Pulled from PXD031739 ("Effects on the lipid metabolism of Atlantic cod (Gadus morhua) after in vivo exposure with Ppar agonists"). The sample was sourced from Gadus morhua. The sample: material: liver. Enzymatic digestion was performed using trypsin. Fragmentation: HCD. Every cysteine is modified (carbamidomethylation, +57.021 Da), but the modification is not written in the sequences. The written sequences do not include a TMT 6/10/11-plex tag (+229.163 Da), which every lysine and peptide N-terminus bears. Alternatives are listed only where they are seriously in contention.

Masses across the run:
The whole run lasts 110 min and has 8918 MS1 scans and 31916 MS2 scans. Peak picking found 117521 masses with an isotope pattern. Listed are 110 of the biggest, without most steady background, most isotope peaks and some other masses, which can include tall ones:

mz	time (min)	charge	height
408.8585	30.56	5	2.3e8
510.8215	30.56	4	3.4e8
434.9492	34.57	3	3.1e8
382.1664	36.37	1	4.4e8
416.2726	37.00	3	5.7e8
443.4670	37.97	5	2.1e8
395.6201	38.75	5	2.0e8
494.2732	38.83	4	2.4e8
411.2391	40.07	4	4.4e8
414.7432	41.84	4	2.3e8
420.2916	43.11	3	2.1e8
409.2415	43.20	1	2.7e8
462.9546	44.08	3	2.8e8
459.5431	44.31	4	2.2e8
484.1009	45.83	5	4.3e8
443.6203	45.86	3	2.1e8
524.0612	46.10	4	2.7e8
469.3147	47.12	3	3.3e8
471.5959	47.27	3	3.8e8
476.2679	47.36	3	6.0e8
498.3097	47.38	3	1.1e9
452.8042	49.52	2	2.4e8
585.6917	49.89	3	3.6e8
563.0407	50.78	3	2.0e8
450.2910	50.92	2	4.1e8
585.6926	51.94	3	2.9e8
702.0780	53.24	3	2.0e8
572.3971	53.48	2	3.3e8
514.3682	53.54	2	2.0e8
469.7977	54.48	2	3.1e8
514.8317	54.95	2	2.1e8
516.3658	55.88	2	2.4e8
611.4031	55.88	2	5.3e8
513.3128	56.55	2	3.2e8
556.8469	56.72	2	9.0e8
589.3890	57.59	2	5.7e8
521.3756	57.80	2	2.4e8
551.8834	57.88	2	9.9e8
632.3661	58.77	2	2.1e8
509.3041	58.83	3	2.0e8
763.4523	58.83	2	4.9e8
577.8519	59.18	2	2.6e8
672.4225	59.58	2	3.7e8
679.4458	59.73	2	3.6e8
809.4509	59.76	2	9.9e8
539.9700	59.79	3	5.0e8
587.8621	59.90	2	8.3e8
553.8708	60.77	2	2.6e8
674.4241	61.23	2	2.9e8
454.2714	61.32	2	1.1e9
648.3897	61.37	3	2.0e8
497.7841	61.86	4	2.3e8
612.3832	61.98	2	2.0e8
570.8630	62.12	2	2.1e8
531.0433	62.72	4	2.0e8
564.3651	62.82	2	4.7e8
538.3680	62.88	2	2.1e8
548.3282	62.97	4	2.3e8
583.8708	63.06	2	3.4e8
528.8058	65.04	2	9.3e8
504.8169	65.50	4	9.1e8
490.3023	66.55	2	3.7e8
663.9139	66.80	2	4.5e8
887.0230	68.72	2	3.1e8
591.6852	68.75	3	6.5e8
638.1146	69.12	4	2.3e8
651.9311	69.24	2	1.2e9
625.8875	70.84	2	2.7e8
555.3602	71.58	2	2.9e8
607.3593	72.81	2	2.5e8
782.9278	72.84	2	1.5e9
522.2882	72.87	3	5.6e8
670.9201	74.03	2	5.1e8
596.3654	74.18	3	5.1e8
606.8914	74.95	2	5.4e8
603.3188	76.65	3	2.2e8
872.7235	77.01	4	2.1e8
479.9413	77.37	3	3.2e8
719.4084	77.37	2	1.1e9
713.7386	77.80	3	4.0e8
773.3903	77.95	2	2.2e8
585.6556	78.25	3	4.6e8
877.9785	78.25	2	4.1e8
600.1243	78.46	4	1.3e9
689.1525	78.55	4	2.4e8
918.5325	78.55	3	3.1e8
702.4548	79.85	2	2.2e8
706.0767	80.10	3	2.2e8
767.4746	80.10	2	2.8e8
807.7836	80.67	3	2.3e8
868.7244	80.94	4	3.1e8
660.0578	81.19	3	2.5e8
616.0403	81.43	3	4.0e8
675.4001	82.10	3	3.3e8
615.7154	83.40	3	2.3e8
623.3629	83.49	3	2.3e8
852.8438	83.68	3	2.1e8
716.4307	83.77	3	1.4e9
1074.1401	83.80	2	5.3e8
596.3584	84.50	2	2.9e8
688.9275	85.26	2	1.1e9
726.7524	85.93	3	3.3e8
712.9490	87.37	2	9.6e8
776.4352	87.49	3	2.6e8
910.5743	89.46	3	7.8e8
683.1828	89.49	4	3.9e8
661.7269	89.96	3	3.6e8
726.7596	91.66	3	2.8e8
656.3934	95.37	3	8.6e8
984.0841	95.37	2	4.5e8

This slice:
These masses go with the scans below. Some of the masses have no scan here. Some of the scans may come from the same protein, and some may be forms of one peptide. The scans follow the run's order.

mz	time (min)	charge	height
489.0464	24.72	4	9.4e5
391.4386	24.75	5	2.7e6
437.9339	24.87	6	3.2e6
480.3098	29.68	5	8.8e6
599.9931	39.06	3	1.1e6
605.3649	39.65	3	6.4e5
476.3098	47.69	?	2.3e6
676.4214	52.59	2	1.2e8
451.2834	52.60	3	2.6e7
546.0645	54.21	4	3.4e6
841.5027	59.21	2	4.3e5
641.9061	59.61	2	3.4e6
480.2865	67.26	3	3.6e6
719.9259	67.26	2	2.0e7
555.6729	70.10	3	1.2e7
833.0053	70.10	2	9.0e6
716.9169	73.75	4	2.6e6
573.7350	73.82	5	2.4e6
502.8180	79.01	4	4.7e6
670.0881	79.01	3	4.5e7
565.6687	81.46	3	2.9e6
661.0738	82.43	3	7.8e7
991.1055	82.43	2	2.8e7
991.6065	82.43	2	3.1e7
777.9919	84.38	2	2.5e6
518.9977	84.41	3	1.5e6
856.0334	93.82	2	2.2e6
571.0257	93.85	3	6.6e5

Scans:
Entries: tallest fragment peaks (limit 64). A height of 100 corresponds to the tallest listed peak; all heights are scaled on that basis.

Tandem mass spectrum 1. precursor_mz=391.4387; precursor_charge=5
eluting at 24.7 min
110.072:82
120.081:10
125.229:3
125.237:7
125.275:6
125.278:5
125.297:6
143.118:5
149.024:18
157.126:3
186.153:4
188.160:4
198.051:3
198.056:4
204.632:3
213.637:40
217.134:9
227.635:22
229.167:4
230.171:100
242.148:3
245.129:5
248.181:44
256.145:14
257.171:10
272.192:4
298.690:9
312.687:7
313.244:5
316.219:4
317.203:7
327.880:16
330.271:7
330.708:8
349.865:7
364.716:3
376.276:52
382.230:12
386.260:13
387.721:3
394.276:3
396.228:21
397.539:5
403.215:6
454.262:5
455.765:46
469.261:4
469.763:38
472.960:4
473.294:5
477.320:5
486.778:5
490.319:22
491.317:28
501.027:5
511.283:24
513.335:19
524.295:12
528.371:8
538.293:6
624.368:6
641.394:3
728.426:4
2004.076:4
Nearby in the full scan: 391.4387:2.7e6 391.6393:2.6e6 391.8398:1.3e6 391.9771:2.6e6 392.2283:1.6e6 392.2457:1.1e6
Possible sequences:
1) SHGIKPFSQHK (prob. 0.99)
Assignments:
mz,ion
110.072,H immonium
120.081,F immonium
227.635,b2^2
230.171,whole tag
256.145,b3^2
257.171,y2^2
312.687,b4^2
317.203,b1
327.880,b5^3
364.716,y4^2
376.276,y1
454.262,b2
486.778,y6^2
491.317,b5^2
511.283,b3
513.335,y2
528.371,internal GIK
624.368,b4
641.394,y3
728.426,y4

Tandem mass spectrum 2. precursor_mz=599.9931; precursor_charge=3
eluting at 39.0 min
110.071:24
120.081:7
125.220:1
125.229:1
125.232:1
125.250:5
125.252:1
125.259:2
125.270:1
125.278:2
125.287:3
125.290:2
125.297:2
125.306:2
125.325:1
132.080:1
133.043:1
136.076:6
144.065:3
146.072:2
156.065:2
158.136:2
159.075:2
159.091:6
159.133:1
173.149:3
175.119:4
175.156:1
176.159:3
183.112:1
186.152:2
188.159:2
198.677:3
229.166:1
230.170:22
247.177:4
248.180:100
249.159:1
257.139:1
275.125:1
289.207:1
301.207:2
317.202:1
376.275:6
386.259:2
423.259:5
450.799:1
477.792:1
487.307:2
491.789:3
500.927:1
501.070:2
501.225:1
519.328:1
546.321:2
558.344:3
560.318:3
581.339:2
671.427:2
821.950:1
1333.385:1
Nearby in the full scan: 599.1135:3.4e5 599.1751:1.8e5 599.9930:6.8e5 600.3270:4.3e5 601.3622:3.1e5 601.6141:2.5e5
Possible sequences: unknown

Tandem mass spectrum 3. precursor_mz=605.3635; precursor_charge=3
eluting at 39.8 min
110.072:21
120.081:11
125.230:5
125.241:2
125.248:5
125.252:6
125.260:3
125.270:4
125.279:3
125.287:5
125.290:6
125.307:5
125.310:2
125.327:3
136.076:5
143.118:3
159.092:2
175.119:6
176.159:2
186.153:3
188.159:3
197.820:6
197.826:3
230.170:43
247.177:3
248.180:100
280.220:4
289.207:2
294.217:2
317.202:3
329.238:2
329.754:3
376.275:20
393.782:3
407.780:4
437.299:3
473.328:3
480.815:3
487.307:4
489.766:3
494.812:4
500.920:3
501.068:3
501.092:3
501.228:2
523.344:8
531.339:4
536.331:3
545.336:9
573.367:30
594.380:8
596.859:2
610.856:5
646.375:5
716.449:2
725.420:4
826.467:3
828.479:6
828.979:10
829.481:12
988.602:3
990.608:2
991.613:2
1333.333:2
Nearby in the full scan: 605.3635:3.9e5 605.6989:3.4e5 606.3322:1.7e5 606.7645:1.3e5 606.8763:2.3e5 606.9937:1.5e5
Possible sequences:
1) KVQSSTMAFK (prob. 0.99)
Assignments:
mz,ion
120.081,F immonium
230.170,whole tag
294.217,b1^2
376.275,y1
407.780,b3^2
494.812,b5^2
523.344,y2
536.331,b6-H2O^2
545.336,b6^2
594.380,y3
610.856,b7^2
646.375,b8^2
725.420,y4
826.467,y5

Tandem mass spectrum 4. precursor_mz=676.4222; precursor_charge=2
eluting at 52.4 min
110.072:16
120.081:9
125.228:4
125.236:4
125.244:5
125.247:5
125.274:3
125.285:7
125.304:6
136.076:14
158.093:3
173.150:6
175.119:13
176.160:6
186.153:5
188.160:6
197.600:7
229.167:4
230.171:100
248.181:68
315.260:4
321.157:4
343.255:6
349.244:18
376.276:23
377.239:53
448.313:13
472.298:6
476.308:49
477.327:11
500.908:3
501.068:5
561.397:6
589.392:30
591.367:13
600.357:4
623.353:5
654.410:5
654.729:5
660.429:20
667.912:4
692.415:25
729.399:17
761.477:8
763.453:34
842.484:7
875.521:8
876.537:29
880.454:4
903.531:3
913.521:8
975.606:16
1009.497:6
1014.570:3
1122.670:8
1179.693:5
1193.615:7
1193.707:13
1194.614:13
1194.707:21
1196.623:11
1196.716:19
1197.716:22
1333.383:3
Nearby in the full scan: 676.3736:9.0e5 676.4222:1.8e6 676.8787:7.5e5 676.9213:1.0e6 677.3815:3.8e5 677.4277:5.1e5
Possible sequences:
1) FVIATNTK (prob. 0.99)
Assignments:
mz,ion
120.081,F immonium
230.171,whole tag
349.244,a1
376.276,y1
377.239,b1
448.313,a2
476.308,b2
477.327,y2
561.397,a3
589.392,b3
591.367,y3
660.429,b4
667.912,p-NH3^2
692.415,y4
761.477,b5
763.453,y5
875.521,b6
876.537,y6
975.606,y7

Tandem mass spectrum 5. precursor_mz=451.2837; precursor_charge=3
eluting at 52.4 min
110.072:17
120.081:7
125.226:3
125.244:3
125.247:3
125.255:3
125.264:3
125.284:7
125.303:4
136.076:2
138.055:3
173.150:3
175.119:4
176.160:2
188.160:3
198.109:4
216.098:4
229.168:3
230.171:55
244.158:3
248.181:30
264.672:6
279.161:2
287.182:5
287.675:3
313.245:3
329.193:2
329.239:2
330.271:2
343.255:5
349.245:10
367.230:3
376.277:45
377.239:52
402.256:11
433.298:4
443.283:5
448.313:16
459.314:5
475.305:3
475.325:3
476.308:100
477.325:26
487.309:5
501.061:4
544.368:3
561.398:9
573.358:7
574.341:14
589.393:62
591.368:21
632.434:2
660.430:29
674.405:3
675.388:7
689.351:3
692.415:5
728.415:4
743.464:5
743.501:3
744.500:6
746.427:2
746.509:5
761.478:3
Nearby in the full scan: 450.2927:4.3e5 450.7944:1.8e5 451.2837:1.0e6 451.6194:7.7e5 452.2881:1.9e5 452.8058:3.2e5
The same neutral mass as scan 4, in a different charge state and at about the same time. The peaks in common include that scan's b2, b3, b4, b5, y1, y2, y3 and y4.
Possible sequences:
1) FVIATNTK (prob. 0.99)
Assignments:
mz,ion
120.081,F immonium
216.098,internal TN
230.171,whole tag
287.182,y3-H2O^2
287.675,y3-NH3^2
349.245,a1
376.277,y1
377.239,b1
448.313,a2
459.314,y2-H2O
476.308,b2
477.325,y2
561.398,a3
573.358,y3-H2O
574.341,y3-NH3
589.393,b3
591.368,y3
632.434,a4
660.430,b4
674.405,y4-H2O
675.388,y4-NH3
692.415,y4
743.464,b5-H2O
746.427,y5-NH3
761.478,b5

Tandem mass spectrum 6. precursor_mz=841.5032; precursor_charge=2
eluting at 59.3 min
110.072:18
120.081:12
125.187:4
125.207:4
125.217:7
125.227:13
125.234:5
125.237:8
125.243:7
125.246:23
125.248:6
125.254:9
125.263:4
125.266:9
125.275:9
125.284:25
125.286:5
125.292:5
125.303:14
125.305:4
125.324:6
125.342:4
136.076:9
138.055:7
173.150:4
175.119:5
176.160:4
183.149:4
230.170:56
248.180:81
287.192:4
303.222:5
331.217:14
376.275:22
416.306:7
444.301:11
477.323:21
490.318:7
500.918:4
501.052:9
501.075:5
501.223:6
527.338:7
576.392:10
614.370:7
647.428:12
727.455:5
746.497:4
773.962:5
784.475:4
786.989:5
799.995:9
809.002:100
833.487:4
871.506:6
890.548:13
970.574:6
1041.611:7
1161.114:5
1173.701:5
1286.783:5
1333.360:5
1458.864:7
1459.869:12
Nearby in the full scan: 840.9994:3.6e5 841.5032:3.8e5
Possible sequences:
1) TLM[+15.9949]SLGSVAVTK selected as M+1 (prob. 0.99)
Assignments:
mz,ion
230.170,whole tag
303.222,a1
331.217,b1
376.275,y1
416.306,a2
444.301,b2
477.323,y2
527.338,b3-CH4SO
576.392,y3
614.370,b4-CH4SO
647.428,y4
727.455,b5-CH4SO
746.497,y5
784.475,b6-CH4SO
809.002,p-CH4SO^2
871.506,b7-CH4SO
890.548,y7
970.574,b8-CH4SO
1041.611,b9-CH4SO
1173.701,y10-CH4SO
1286.783,y11-CH4SO

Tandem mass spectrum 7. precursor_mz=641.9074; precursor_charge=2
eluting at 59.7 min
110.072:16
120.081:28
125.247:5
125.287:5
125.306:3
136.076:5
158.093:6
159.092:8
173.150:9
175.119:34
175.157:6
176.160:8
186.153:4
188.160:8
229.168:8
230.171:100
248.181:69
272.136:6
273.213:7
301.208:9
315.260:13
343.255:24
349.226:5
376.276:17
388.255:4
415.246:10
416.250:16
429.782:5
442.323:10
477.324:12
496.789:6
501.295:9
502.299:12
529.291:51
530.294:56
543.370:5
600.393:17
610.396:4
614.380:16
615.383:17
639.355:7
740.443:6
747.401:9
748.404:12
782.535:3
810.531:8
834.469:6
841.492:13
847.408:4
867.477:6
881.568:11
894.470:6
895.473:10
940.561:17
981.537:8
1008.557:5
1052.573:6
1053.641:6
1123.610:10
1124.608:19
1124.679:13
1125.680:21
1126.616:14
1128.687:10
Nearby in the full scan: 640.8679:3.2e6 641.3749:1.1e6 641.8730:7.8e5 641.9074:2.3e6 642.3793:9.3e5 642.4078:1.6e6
Possible sequences:
1) LVTGPLALNR (prob. 0.99)
Assignments:
mz,ion
158.093,y1-NH3
175.119,y1
230.171,whole tag
272.136,y2-NH3
315.260,a1
343.255,b1
442.323,b2
543.370,b3
600.393,b4
740.443,y7
782.535,a6
810.531,b6
841.492,y8
881.568,b7
940.561,y9

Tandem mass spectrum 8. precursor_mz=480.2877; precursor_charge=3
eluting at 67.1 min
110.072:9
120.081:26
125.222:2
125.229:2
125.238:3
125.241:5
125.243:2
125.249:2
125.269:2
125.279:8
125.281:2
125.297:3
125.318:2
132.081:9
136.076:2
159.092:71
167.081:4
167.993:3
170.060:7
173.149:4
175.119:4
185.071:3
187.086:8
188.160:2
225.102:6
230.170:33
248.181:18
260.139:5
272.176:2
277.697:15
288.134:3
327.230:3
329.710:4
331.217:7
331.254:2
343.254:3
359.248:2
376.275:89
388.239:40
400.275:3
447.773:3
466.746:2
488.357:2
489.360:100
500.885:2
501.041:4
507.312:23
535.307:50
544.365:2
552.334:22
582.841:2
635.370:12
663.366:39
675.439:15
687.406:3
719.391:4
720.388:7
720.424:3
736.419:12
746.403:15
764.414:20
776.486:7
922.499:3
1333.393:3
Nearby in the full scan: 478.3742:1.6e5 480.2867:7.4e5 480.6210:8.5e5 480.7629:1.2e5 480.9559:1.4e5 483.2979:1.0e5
Possible sequences:
1) TGFQTWLK (prob. 0.99)
Assignments:
mz,ion
120.081,F immonium
159.092,W immonium
230.170,whole tag
260.139,internal TW-CO
288.134,internal TW
329.710,y3-NH3^2
331.217,b1
359.248,y1-NH3
376.275,y1
388.239,b2
489.360,y2
507.312,a3
535.307,b3
635.370,a4
663.366,b4
675.439,y3
736.419,a5
746.403,b5-H2O
764.414,b5
776.486,y4

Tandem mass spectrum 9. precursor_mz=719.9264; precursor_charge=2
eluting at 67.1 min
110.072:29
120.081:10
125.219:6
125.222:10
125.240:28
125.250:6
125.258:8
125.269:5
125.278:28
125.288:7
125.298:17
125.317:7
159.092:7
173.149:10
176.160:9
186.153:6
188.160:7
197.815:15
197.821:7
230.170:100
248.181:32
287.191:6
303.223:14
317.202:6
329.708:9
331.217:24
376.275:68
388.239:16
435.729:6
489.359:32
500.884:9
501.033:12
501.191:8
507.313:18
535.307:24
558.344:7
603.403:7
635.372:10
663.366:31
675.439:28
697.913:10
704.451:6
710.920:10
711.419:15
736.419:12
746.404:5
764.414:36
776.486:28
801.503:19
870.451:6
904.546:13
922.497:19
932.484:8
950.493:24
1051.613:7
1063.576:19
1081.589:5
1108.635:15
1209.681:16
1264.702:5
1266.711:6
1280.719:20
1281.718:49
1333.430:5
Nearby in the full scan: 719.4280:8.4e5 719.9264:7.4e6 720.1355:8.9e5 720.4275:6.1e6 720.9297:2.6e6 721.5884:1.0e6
Same neutral mass as scan 8, at another charge and at about the same time. Recurring here: scan 8's b2, b3, b4, b5, y1, y2, y3 and y4.
Possible sequences:
1) TGFQTWLK (prob. 0.99)
Assignments:
mz,ion
120.081,F immonium
159.092,W immonium
230.170,whole tag
303.223,a1
331.217,b1
376.275,y1
388.239,b2
489.359,y2
507.313,a3
535.307,b3
635.372,a4
663.366,b4
675.439,y3
710.920,p-H2O^2
711.419,p-NH3^2
736.419,a5
746.404,b5-H2O
764.414,b5
776.486,y4
904.546,y5
922.497,a6
932.484,b6-H2O
950.493,b6
1051.613,y6
1063.576,b7
1108.635,y7

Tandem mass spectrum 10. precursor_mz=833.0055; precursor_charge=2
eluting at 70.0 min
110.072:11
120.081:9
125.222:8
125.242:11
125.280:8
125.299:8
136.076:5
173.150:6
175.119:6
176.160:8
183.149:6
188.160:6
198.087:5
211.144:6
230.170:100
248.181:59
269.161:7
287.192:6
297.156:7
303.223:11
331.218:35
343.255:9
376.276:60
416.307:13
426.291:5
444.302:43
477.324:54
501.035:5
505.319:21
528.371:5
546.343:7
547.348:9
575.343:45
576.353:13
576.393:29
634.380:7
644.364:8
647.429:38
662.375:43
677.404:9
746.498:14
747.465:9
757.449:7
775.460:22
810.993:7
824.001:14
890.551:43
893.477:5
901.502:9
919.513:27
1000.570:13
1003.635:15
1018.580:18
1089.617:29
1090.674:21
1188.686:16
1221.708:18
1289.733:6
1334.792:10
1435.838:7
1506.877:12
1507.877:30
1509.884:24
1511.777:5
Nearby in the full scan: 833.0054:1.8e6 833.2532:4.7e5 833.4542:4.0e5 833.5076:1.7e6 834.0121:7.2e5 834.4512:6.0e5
Possible sequences:
1) TLMSLGSVAVTK (prob. 0.99)
Assignments:
mz,ion
230.170,whole tag
303.223,a1
331.218,b1
376.276,y1
416.307,a2
426.291,b2-H2O
444.302,b2
477.324,y2
547.348,a3
575.343,b3
576.393,y3
634.380,a4
644.364,b4-H2O
647.429,y4
662.375,b4
746.498,y5
747.465,a5
757.449,b5-H2O
775.460,b5
824.001,p-H2O^2
890.551,y7
901.502,b7-H2O
919.513,b7
1000.570,b8-H2O
1003.635,y8
1018.580,b8
1089.617,b9
1090.674,y9
1188.686,b10
1221.708,y10
1289.733,b11
1334.792,y11

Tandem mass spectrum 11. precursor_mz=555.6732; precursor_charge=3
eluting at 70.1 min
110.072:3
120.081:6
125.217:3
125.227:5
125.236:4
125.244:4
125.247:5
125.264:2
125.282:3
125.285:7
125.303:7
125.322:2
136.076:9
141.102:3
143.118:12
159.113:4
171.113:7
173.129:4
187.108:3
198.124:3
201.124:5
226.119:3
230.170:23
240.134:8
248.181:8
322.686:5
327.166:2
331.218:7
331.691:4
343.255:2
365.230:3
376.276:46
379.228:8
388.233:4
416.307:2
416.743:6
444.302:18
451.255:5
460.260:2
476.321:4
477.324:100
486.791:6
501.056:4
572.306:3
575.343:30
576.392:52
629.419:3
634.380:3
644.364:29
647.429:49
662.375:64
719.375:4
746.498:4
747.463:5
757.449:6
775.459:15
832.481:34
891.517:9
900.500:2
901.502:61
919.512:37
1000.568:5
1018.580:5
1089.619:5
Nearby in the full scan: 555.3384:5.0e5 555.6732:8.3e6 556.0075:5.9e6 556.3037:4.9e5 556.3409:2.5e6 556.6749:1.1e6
Same neutral mass as scan 10, at another charge and at about the same time. Shared peaks include that scan's b7, b8, b9, y1, y2, y3, y4 and y5.
Possible sequences:
1) TLMSLGSVAVTK (prob. 0.99)
Assignments:
mz,ion
143.118,internal LG-CO
159.113,internal SV-CO
171.113,internal LG
173.129,internal SL-CO
187.108,internal SV
201.124,internal SL
230.170,whole tag
331.218,b1
376.276,y1
416.307,a2
444.302,b2
477.324,y2
575.343,b3
576.392,y3
629.419,y4-H2O
634.380,a4
644.364,b4-H2O
647.429,y4
662.375,b4
746.498,y5
747.463,a5
757.449,b5-H2O
775.459,b5
832.481,b6
891.517,a7
901.502,b7-H2O
919.512,b7
1000.568,b8-H2O
1018.580,b8
1089.619,b9

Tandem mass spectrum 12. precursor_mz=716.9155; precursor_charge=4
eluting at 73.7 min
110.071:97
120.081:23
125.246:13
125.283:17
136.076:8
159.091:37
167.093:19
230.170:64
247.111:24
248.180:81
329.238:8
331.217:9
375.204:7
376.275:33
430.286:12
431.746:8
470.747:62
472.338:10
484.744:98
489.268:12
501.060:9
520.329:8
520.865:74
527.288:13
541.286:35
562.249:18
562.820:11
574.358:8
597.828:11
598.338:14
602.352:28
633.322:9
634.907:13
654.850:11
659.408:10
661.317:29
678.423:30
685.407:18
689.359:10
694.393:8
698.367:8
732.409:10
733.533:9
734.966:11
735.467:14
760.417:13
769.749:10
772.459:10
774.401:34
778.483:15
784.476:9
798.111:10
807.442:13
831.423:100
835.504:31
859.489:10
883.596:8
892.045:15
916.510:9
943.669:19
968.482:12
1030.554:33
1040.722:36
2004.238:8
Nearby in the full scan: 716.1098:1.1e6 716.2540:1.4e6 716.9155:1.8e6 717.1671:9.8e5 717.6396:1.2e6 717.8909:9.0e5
Possible sequences:
1) DGCVLGHLINSLSGGNPPIKK selected as M+1 (prob. 0.99)
Assignments:
mz,ion
110.071,H immonium
230.170,whole tag
376.275,y1
472.338,y4^2
484.744,b7^2
520.865,y5^2
541.286,b8^2
562.249,b3
597.828,b9^2
633.322,a4
634.907,y8^2
654.850,b10^2
661.317,b4
678.423,y9^2
689.359,b11-H2O^2
698.367,b11^2
733.533,y2
734.966,y10^2
735.467,y10^2+i
774.401,b5
778.483,y11^2
831.423,b6
835.504,y12^2
892.045,y13^2
943.669,y4
968.482,b7
1040.722,y5

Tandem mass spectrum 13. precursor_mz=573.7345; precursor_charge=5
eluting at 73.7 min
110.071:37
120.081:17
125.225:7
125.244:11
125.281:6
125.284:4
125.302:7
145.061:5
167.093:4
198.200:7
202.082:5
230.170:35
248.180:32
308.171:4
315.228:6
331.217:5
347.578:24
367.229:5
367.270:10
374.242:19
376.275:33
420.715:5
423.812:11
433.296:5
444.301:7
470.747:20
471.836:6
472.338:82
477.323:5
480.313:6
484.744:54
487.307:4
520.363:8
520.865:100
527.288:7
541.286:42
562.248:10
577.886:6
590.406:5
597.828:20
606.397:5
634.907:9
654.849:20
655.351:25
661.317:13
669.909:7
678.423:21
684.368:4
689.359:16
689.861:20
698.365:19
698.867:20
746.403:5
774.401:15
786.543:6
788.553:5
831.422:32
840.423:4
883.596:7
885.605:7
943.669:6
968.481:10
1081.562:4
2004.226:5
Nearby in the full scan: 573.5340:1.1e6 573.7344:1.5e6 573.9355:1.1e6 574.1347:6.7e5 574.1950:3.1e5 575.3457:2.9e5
Possible sequences:
1) DGCVLGHLINSLSGGNPPIKK selected as M+1 (prob. 0.99)
Assignments:
mz,ion
110.071,H immonium
145.061,internal SG
202.082,internal NS
230.170,whole tag
308.171,internal LGH
315.228,y4^3
347.578,y5^3
367.270,y2^2
376.275,y1
423.812,y3^2
472.338,y4^2
484.744,b7^2
520.865,y5^2
541.286,b8^2
562.248,b3
577.886,y6^2
597.828,b9^2
606.397,y7^2
634.907,y8^2
654.849,b10^2
655.351,b10^2+i
661.317,b4
669.909,y9-NH3^2
678.423,y9^2
689.359,b11-H2O^2
689.861,b11-H2O^2+i
698.365,b11^2
698.867,b11^2+i
746.403,a5
774.401,b5
831.422,b6
943.669,y4
968.481,b7
1081.562,b8

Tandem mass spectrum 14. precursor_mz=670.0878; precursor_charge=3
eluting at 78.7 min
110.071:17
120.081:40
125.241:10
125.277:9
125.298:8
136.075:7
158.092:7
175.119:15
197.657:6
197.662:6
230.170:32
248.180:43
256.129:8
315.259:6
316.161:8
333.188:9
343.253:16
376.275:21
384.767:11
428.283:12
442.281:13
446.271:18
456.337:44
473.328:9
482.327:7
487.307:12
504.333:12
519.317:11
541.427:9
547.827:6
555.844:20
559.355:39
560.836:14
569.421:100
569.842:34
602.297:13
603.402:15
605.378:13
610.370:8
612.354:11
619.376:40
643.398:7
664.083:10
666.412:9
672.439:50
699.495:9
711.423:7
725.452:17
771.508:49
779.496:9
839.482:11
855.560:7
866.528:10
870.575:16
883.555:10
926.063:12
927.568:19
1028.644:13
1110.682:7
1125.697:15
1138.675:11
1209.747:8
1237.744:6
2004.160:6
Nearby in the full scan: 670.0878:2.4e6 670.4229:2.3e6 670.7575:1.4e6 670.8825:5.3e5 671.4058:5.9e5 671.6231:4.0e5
Possible sequences:
1) LRPSISPGTVVILLTGR (prob. 0.99)
Assignments:
mz,ion
158.092,y1-NH3
175.119,y1
230.170,whole tag
256.129,internal PGT
315.259,a1
316.161,y3-NH3
333.188,y3
343.253,b1
442.281,b6^2
446.271,y4
482.327,b2-NH3
519.317,b8^2
559.355,y5
560.836,b9-H2O^2
569.842,b9^2
610.370,b10-H2O^2
619.376,b10^2
664.083,p-H2O^3
666.412,b4-NH3
672.439,y6
725.452,b12^2
771.508,y7
779.496,b5-NH3
855.560,a6
866.528,b6-NH3
870.575,y8
883.555,b6
1028.644,y10
1110.682,a9
1125.697,y11
1138.675,b9
1209.747,a10
1237.744,b10

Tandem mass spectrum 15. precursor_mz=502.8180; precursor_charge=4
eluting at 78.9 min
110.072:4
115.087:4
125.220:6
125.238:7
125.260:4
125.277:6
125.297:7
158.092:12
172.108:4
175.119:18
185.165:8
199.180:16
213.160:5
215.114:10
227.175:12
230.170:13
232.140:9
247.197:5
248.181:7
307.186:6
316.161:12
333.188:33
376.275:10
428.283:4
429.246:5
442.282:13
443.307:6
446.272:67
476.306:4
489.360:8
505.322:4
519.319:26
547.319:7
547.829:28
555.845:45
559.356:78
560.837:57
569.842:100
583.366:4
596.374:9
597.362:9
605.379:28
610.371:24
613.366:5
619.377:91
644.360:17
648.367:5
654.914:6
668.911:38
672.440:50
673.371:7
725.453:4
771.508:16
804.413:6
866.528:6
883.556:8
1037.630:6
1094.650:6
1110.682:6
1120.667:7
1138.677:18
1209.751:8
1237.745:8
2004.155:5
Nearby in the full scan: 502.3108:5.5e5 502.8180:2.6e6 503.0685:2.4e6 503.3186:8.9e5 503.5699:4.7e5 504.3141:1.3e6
Same neutral mass as scan 14, at another charge and at about the same time. Recurring here: scan 14's b10^2, b12^2, y1, y3, y4, y5, y6 and y7.
Possible sequences:
1) LRPSISPGTVVILLTGR (prob. 0.99)
Assignments:
mz,ion
158.092,y1-NH3
175.119,y1
185.165,internal VI-CO
199.180,internal IL-CO
213.160,internal VI
215.114,y2-NH3
227.175,internal IL
230.170,whole tag
232.140,y2
316.161,y3-NH3
333.188,y3
429.246,y4-NH3
442.282,b6^2
446.272,y4
519.319,b8^2
559.356,y5
560.837,b9-H2O^2
569.842,b9^2
610.371,b10-H2O^2
619.377,b10^2
668.911,b11^2
672.440,y6
725.453,b12^2
771.508,y7
866.528,b6-NH3
883.556,b6
1037.630,b8
1110.682,a9
1120.667,b9-H2O
1138.677,b9
1209.751,a10
1237.745,b10

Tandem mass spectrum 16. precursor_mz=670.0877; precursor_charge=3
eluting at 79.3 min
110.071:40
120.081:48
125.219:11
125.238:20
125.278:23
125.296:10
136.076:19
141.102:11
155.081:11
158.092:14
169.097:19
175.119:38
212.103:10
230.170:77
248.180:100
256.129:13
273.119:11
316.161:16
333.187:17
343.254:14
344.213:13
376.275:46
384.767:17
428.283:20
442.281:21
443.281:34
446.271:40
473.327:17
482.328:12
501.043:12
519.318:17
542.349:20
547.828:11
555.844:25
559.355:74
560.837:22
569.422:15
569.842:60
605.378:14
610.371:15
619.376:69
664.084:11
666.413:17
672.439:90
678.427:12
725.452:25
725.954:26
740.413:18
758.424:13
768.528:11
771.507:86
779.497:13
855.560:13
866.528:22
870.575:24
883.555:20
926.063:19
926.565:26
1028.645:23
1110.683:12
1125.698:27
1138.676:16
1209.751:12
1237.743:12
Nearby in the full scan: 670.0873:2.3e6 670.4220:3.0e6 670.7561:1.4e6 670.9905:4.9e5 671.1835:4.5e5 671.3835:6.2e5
The same precursor as scan 14. The peaks in common include scan 14's y3, y4, y5, y6, y7, y8, y10 and y11.
Possible sequences:
1) LRPSISPGTVVILLTGR (prob. 0.99)
Assignments:
mz,ion
155.081,internal PG
158.092,y1-NH3
175.119,y1
230.170,whole tag
256.129,internal PGT
316.161,y3-NH3
333.187,y3
343.254,b1
442.281,b6^2
446.271,y4
482.328,b2-NH3
519.318,b8^2
559.355,y5
560.837,b9-H2O^2
569.842,b9^2
610.371,b10-H2O^2
619.376,b10^2
664.084,p-H2O^3
666.413,b4-NH3
672.439,y6
725.452,b12^2
725.954,b12^2+i
771.507,y7
779.497,b5-NH3
855.560,a6
866.528,b6-NH3
870.575,y8
883.555,b6
1028.645,y10
1110.683,a9
1125.698,y11
1138.676,b9
1209.751,a10
1237.743,b10

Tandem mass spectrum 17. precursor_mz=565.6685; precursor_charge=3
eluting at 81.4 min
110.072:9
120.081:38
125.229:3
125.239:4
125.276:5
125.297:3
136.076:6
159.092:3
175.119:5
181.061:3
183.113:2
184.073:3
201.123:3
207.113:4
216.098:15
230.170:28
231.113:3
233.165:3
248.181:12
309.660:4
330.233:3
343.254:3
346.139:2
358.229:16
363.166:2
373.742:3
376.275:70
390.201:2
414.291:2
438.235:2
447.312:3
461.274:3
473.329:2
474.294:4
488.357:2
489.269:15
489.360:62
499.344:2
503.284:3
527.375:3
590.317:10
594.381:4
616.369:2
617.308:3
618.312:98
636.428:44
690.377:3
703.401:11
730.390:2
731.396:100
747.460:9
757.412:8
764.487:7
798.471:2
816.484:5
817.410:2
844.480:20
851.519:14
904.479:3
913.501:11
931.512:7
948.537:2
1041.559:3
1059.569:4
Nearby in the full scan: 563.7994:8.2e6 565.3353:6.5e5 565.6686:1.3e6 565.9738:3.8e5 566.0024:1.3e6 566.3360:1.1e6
Possible sequences:
1) QMELISQFLK (prob. 0.99)
Assignments:
mz,ion
120.081,F immonium
183.113,internal IS-H2O
201.123,internal IS
216.098,internal SQ
230.170,whole tag
330.233,a1
358.229,b1
363.166,internal SQF
376.275,y1
461.274,a2
474.294,y6-NH3^2
489.269,b2
489.360,y2
590.317,a3
618.312,b3
636.428,y3
703.401,a4
731.396,b4
747.460,y4-NH3
764.487,y4
816.484,a5
844.480,b5
851.519,y5
913.501,b6-H2O
931.512,b6
1041.559,b7-H2O
1059.569,b7

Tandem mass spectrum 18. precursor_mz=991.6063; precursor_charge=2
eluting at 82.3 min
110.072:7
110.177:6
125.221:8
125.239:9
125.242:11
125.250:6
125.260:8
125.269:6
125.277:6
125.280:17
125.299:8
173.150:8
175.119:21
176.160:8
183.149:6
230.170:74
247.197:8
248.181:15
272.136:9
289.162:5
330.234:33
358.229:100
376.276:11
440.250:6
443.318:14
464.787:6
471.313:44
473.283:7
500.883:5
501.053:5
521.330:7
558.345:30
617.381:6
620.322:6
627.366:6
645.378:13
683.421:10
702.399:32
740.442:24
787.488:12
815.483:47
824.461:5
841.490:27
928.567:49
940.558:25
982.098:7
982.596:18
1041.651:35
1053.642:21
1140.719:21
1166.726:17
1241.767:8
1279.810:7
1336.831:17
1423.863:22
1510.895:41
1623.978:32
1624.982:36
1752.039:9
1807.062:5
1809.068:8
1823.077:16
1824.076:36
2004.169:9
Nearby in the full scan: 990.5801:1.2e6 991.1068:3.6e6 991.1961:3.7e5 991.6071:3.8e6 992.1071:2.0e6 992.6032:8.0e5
Possible sequences:
1) QLSSGLLLVTGPLALNR selected as M+1 (prob. 0.99)
Assignments:
mz,ion
175.119,y1
230.170,whole tag
272.136,y2-NH3
289.162,y2
330.234,a1
358.229,b1
443.318,a2
471.313,b2
473.283,y4
558.345,b3
617.381,a4
627.366,b4-H2O
645.378,b4
683.421,y6
702.399,b5
740.442,y7
787.488,a6
815.483,b6
824.461,y8-NH3
841.490,y8
928.567,b7
940.558,y9
982.098,p-H2O^2
982.596,p-NH3^2
1041.651,b8
1053.642,y10
1140.719,b9
1166.726,y11
1241.767,b10
1279.810,y12
1336.831,y13
1423.863,y14
1510.895,y15
1623.978,y16
1624.982,y16+i

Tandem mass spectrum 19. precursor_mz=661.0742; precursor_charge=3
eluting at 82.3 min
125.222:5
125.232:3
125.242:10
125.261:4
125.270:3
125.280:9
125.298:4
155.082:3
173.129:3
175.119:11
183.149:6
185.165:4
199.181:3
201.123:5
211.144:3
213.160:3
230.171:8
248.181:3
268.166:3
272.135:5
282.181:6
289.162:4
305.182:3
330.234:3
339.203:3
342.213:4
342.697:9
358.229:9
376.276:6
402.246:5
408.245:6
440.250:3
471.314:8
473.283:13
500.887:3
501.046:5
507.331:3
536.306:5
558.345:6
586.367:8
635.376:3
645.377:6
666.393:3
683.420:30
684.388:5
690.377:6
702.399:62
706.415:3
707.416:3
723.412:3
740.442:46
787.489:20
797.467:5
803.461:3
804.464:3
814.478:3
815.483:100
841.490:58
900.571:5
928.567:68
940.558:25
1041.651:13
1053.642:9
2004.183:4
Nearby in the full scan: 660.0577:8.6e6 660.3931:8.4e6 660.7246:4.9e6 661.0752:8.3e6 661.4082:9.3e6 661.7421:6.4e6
Against scan 7, the neutral mass is about 698.40 Da heavier. The peaks in common include that scan's y1, y7, y8 and y9. Moved by the same mass: scan 7's b1 to 1041.651 (b8 here).
Possible sequences:
1) QLSSGLLLVTGPLALNR (prob. 0.99)
Assignments:
mz,ion
155.082,internal GP
173.129,internal LS-CO
175.119,y1
183.149,internal PL-CO
185.165,internal LV-CO
201.123,internal LS
211.144,internal PL
213.160,internal LV
230.171,whole tag
268.166,internal GPL
272.135,y2-NH3
282.181,internal PLA
289.162,y2
330.234,a1
339.203,internal GPLA
342.213,y6^2
358.229,b1
402.246,y3
471.314,b2
473.283,y4
558.345,b3
586.367,y5
645.377,b4
666.393,y6-NH3
683.420,y6
684.388,b5-H2O
702.399,b5
723.412,y7-NH3
740.442,y7
787.489,a6
797.467,b6-H2O
815.483,b6
841.490,y8
900.571,a7
928.567,b7
940.558,y9
1041.651,b8
1053.642,y10
Likely co-fragmented peptide: FGANAILGVSLAVCK [z=3] - y1 376.276, y2 536.306, y3 635.376, b5 690.377, y4 706.415, b6 803.461

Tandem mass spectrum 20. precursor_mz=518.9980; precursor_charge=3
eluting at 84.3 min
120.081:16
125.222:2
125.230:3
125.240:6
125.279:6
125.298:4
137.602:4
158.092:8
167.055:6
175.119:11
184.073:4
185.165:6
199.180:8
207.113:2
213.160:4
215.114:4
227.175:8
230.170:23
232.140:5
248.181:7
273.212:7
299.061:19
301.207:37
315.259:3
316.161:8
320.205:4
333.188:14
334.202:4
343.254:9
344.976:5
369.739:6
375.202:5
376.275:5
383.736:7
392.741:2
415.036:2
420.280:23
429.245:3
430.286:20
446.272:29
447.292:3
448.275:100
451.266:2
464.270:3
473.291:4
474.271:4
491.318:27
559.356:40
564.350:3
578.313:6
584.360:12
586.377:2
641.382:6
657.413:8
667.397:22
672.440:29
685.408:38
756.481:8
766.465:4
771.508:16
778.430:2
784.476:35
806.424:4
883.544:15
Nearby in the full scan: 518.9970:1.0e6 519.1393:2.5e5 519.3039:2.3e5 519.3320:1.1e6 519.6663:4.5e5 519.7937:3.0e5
Compared with scan 16, this peptide measures about 453.27 Da lighter. Recurring here: that scan's b1, y1, y3, y4, y5, y6 and y7. Shifted by that mass: scan 16's b6 to 430.286 (b2 here), b9 to 685.408 (b5 here), b10 to 784.476 (b6 here).
Possible sequences:
1) ISPGTVVILLTGR (prob. 0.99)
Assignments:
mz,ion
158.092,y1-NH3
175.119,y1
185.165,internal VI-CO
199.180,internal IL-CO
213.160,internal VI
215.114,y2-NH3
227.175,internal IL
230.170,whole tag
232.140,y2
315.259,a1
316.161,y3-NH3
333.188,y3
343.254,b1
429.245,y4-NH3
430.286,b2
446.272,y4
559.356,y5
584.360,b4
657.413,a5
667.397,b5-H2O
672.440,y6
685.408,b5
756.481,a6
766.465,b6-H2O
771.508,y7
784.476,b6
883.544,b7

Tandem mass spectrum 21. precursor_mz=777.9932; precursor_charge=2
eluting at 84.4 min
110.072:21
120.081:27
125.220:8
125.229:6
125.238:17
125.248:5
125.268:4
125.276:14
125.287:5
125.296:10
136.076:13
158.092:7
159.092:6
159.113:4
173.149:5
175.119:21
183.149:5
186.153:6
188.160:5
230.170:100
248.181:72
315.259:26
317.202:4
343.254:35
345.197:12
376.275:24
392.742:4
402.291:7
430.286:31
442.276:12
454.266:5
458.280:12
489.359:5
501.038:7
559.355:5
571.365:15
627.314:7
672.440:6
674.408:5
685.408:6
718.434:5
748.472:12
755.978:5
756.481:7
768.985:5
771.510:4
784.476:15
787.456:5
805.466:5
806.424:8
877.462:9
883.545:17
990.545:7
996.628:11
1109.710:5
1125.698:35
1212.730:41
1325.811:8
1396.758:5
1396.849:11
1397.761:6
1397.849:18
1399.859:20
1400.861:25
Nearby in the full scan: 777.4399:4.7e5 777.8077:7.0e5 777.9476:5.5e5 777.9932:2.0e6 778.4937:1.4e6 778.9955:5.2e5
The same neutral mass as scan 20, at another charge and at about the same time. The peaks in common include scan 20's b2, b5, b6, b7, y1, y5, y6 and y7.
Possible sequences:
1) ISPGTVVILLTGR (prob. 0.99)
Assignments:
mz,ion
158.092,y1-NH3
175.119,y1
230.170,whole tag
315.259,a1
343.254,b1
402.291,a2
430.286,b2
454.266,internal PGTVV
559.355,y5
672.440,y6
685.408,b5
756.481,a6
768.985,p-H2O^2
771.510,y7
784.476,b6
883.545,b7
996.628,b8
1109.710,b9
1125.698,y11
1212.730,y12

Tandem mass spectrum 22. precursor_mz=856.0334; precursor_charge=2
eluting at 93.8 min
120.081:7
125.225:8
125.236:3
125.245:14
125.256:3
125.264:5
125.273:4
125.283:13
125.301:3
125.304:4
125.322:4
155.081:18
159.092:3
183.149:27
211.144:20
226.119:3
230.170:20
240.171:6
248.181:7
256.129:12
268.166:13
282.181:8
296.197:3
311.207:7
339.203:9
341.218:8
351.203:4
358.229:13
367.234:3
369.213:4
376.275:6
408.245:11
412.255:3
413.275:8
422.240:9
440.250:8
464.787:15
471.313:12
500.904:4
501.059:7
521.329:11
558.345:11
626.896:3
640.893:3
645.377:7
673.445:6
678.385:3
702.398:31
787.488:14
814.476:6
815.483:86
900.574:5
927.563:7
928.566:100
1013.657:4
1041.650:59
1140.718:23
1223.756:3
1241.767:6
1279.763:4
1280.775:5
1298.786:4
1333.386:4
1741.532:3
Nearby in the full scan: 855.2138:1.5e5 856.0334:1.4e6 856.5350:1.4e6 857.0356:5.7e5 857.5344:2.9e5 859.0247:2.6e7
Against scan 19, this peptide measures about 270.15 Da lighter. Recurring here: that scan's b1, b2, b3, b4, b5, b6, b7 and b8. Shifted by that mass: that scan's y6 to 413.275 (y4 here).
Possible sequences:
1) QLSSGLLLVTGPLAL (prob. 0.99)
Assignments:
mz,ion
155.081,internal GP
183.149,internal PL-CO
211.144,internal PL
230.170,whole tag
256.129,internal TGP
268.166,internal GPL
282.181,internal PLA
339.203,internal GPLA
358.229,b1
369.213,internal TGPL
413.275,y4
471.313,b2
558.345,b3
645.377,b4
702.398,b5
787.488,a6
815.483,b6
900.574,a7
928.566,b7
1013.657,a8
1041.650,b8
1140.718,b9
1223.756,b10-H2O
1241.767,b10
1280.775,b11-H2O
1298.786,b11

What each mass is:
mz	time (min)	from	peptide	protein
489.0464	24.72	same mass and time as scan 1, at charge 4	SHGIKPFSQHK	rpl6
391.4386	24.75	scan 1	SHGIKPFSQHK	rpl6
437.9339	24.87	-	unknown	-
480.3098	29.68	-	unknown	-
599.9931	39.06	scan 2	unknown	-
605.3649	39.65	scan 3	KVQSSTMAFK	Transgelin (A0A8C5F9N4)
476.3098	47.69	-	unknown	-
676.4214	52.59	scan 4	FVIATNTK	rpl6
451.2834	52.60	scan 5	FVIATNTK	rpl6
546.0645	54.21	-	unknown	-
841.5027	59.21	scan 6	TLM[+15.9949]SLGSVAVTK selected as M+1	Transgelin (A0A8C5F9N4)
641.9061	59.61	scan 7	LVTGPLALNR	rpl6
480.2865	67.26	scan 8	TGFQTWLK	Transgelin (A0A8C5F9N4)
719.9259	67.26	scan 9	TGFQTWLK	Transgelin (A0A8C5F9N4)
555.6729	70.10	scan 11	TLMSLGSVAVTK	Transgelin (A0A8C5F9N4)
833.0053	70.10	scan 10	TLMSLGSVAVTK	Transgelin (A0A8C5F9N4)
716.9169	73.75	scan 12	DGCVLGHLINSLSGGNPPIKK selected as M+1	Transgelin (A0A8C5F9N4)
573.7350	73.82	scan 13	DGCVLGHLINSLSGGNPPIKK selected as M+1	Transgelin (A0A8C5F9N4)
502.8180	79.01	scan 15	LRPSISPGTVVILLTGR	rpl6
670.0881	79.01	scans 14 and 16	LRPSISPGTVVILLTGR	rpl6
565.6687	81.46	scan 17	QMELISQFLK	Transgelin (A0A8C5F9N4)
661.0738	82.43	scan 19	QLSSGLLLVTGPLALNR	rpl6
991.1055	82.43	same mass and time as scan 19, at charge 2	QLSSGLLLVTGPLALNR	rpl6
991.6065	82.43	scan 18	QLSSGLLLVTGPLALNR selected as M+1	rpl6
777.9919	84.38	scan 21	ISPGTVVILLTGR	rpl6
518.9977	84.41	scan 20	ISPGTVVILLTGR	rpl6
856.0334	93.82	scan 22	QLSSGLLLVTGPLAL	rpl6
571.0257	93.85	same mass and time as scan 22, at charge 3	QLSSGLLLVTGPLAL	rpl6

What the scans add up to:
- Scans 1, 4, 5, 7, 14, 15, 16, 18, 19, 20, 21 and 22: 7 peptides of Large ribosomal subunit protein eL6 (rpl6, A0A8C4ZEL1). These scans cover residues 100-110, 113-129, 140-156 and 166-173 of its 261 residues.
- Scans 3, 6, 8, 9, 10, 11, 12, 13 and 17: 5 peptides of Transgelin (LOC115547387, A0A8C5F9N4). These scans cover residues 50-97 and 127-138 of its 201 residues.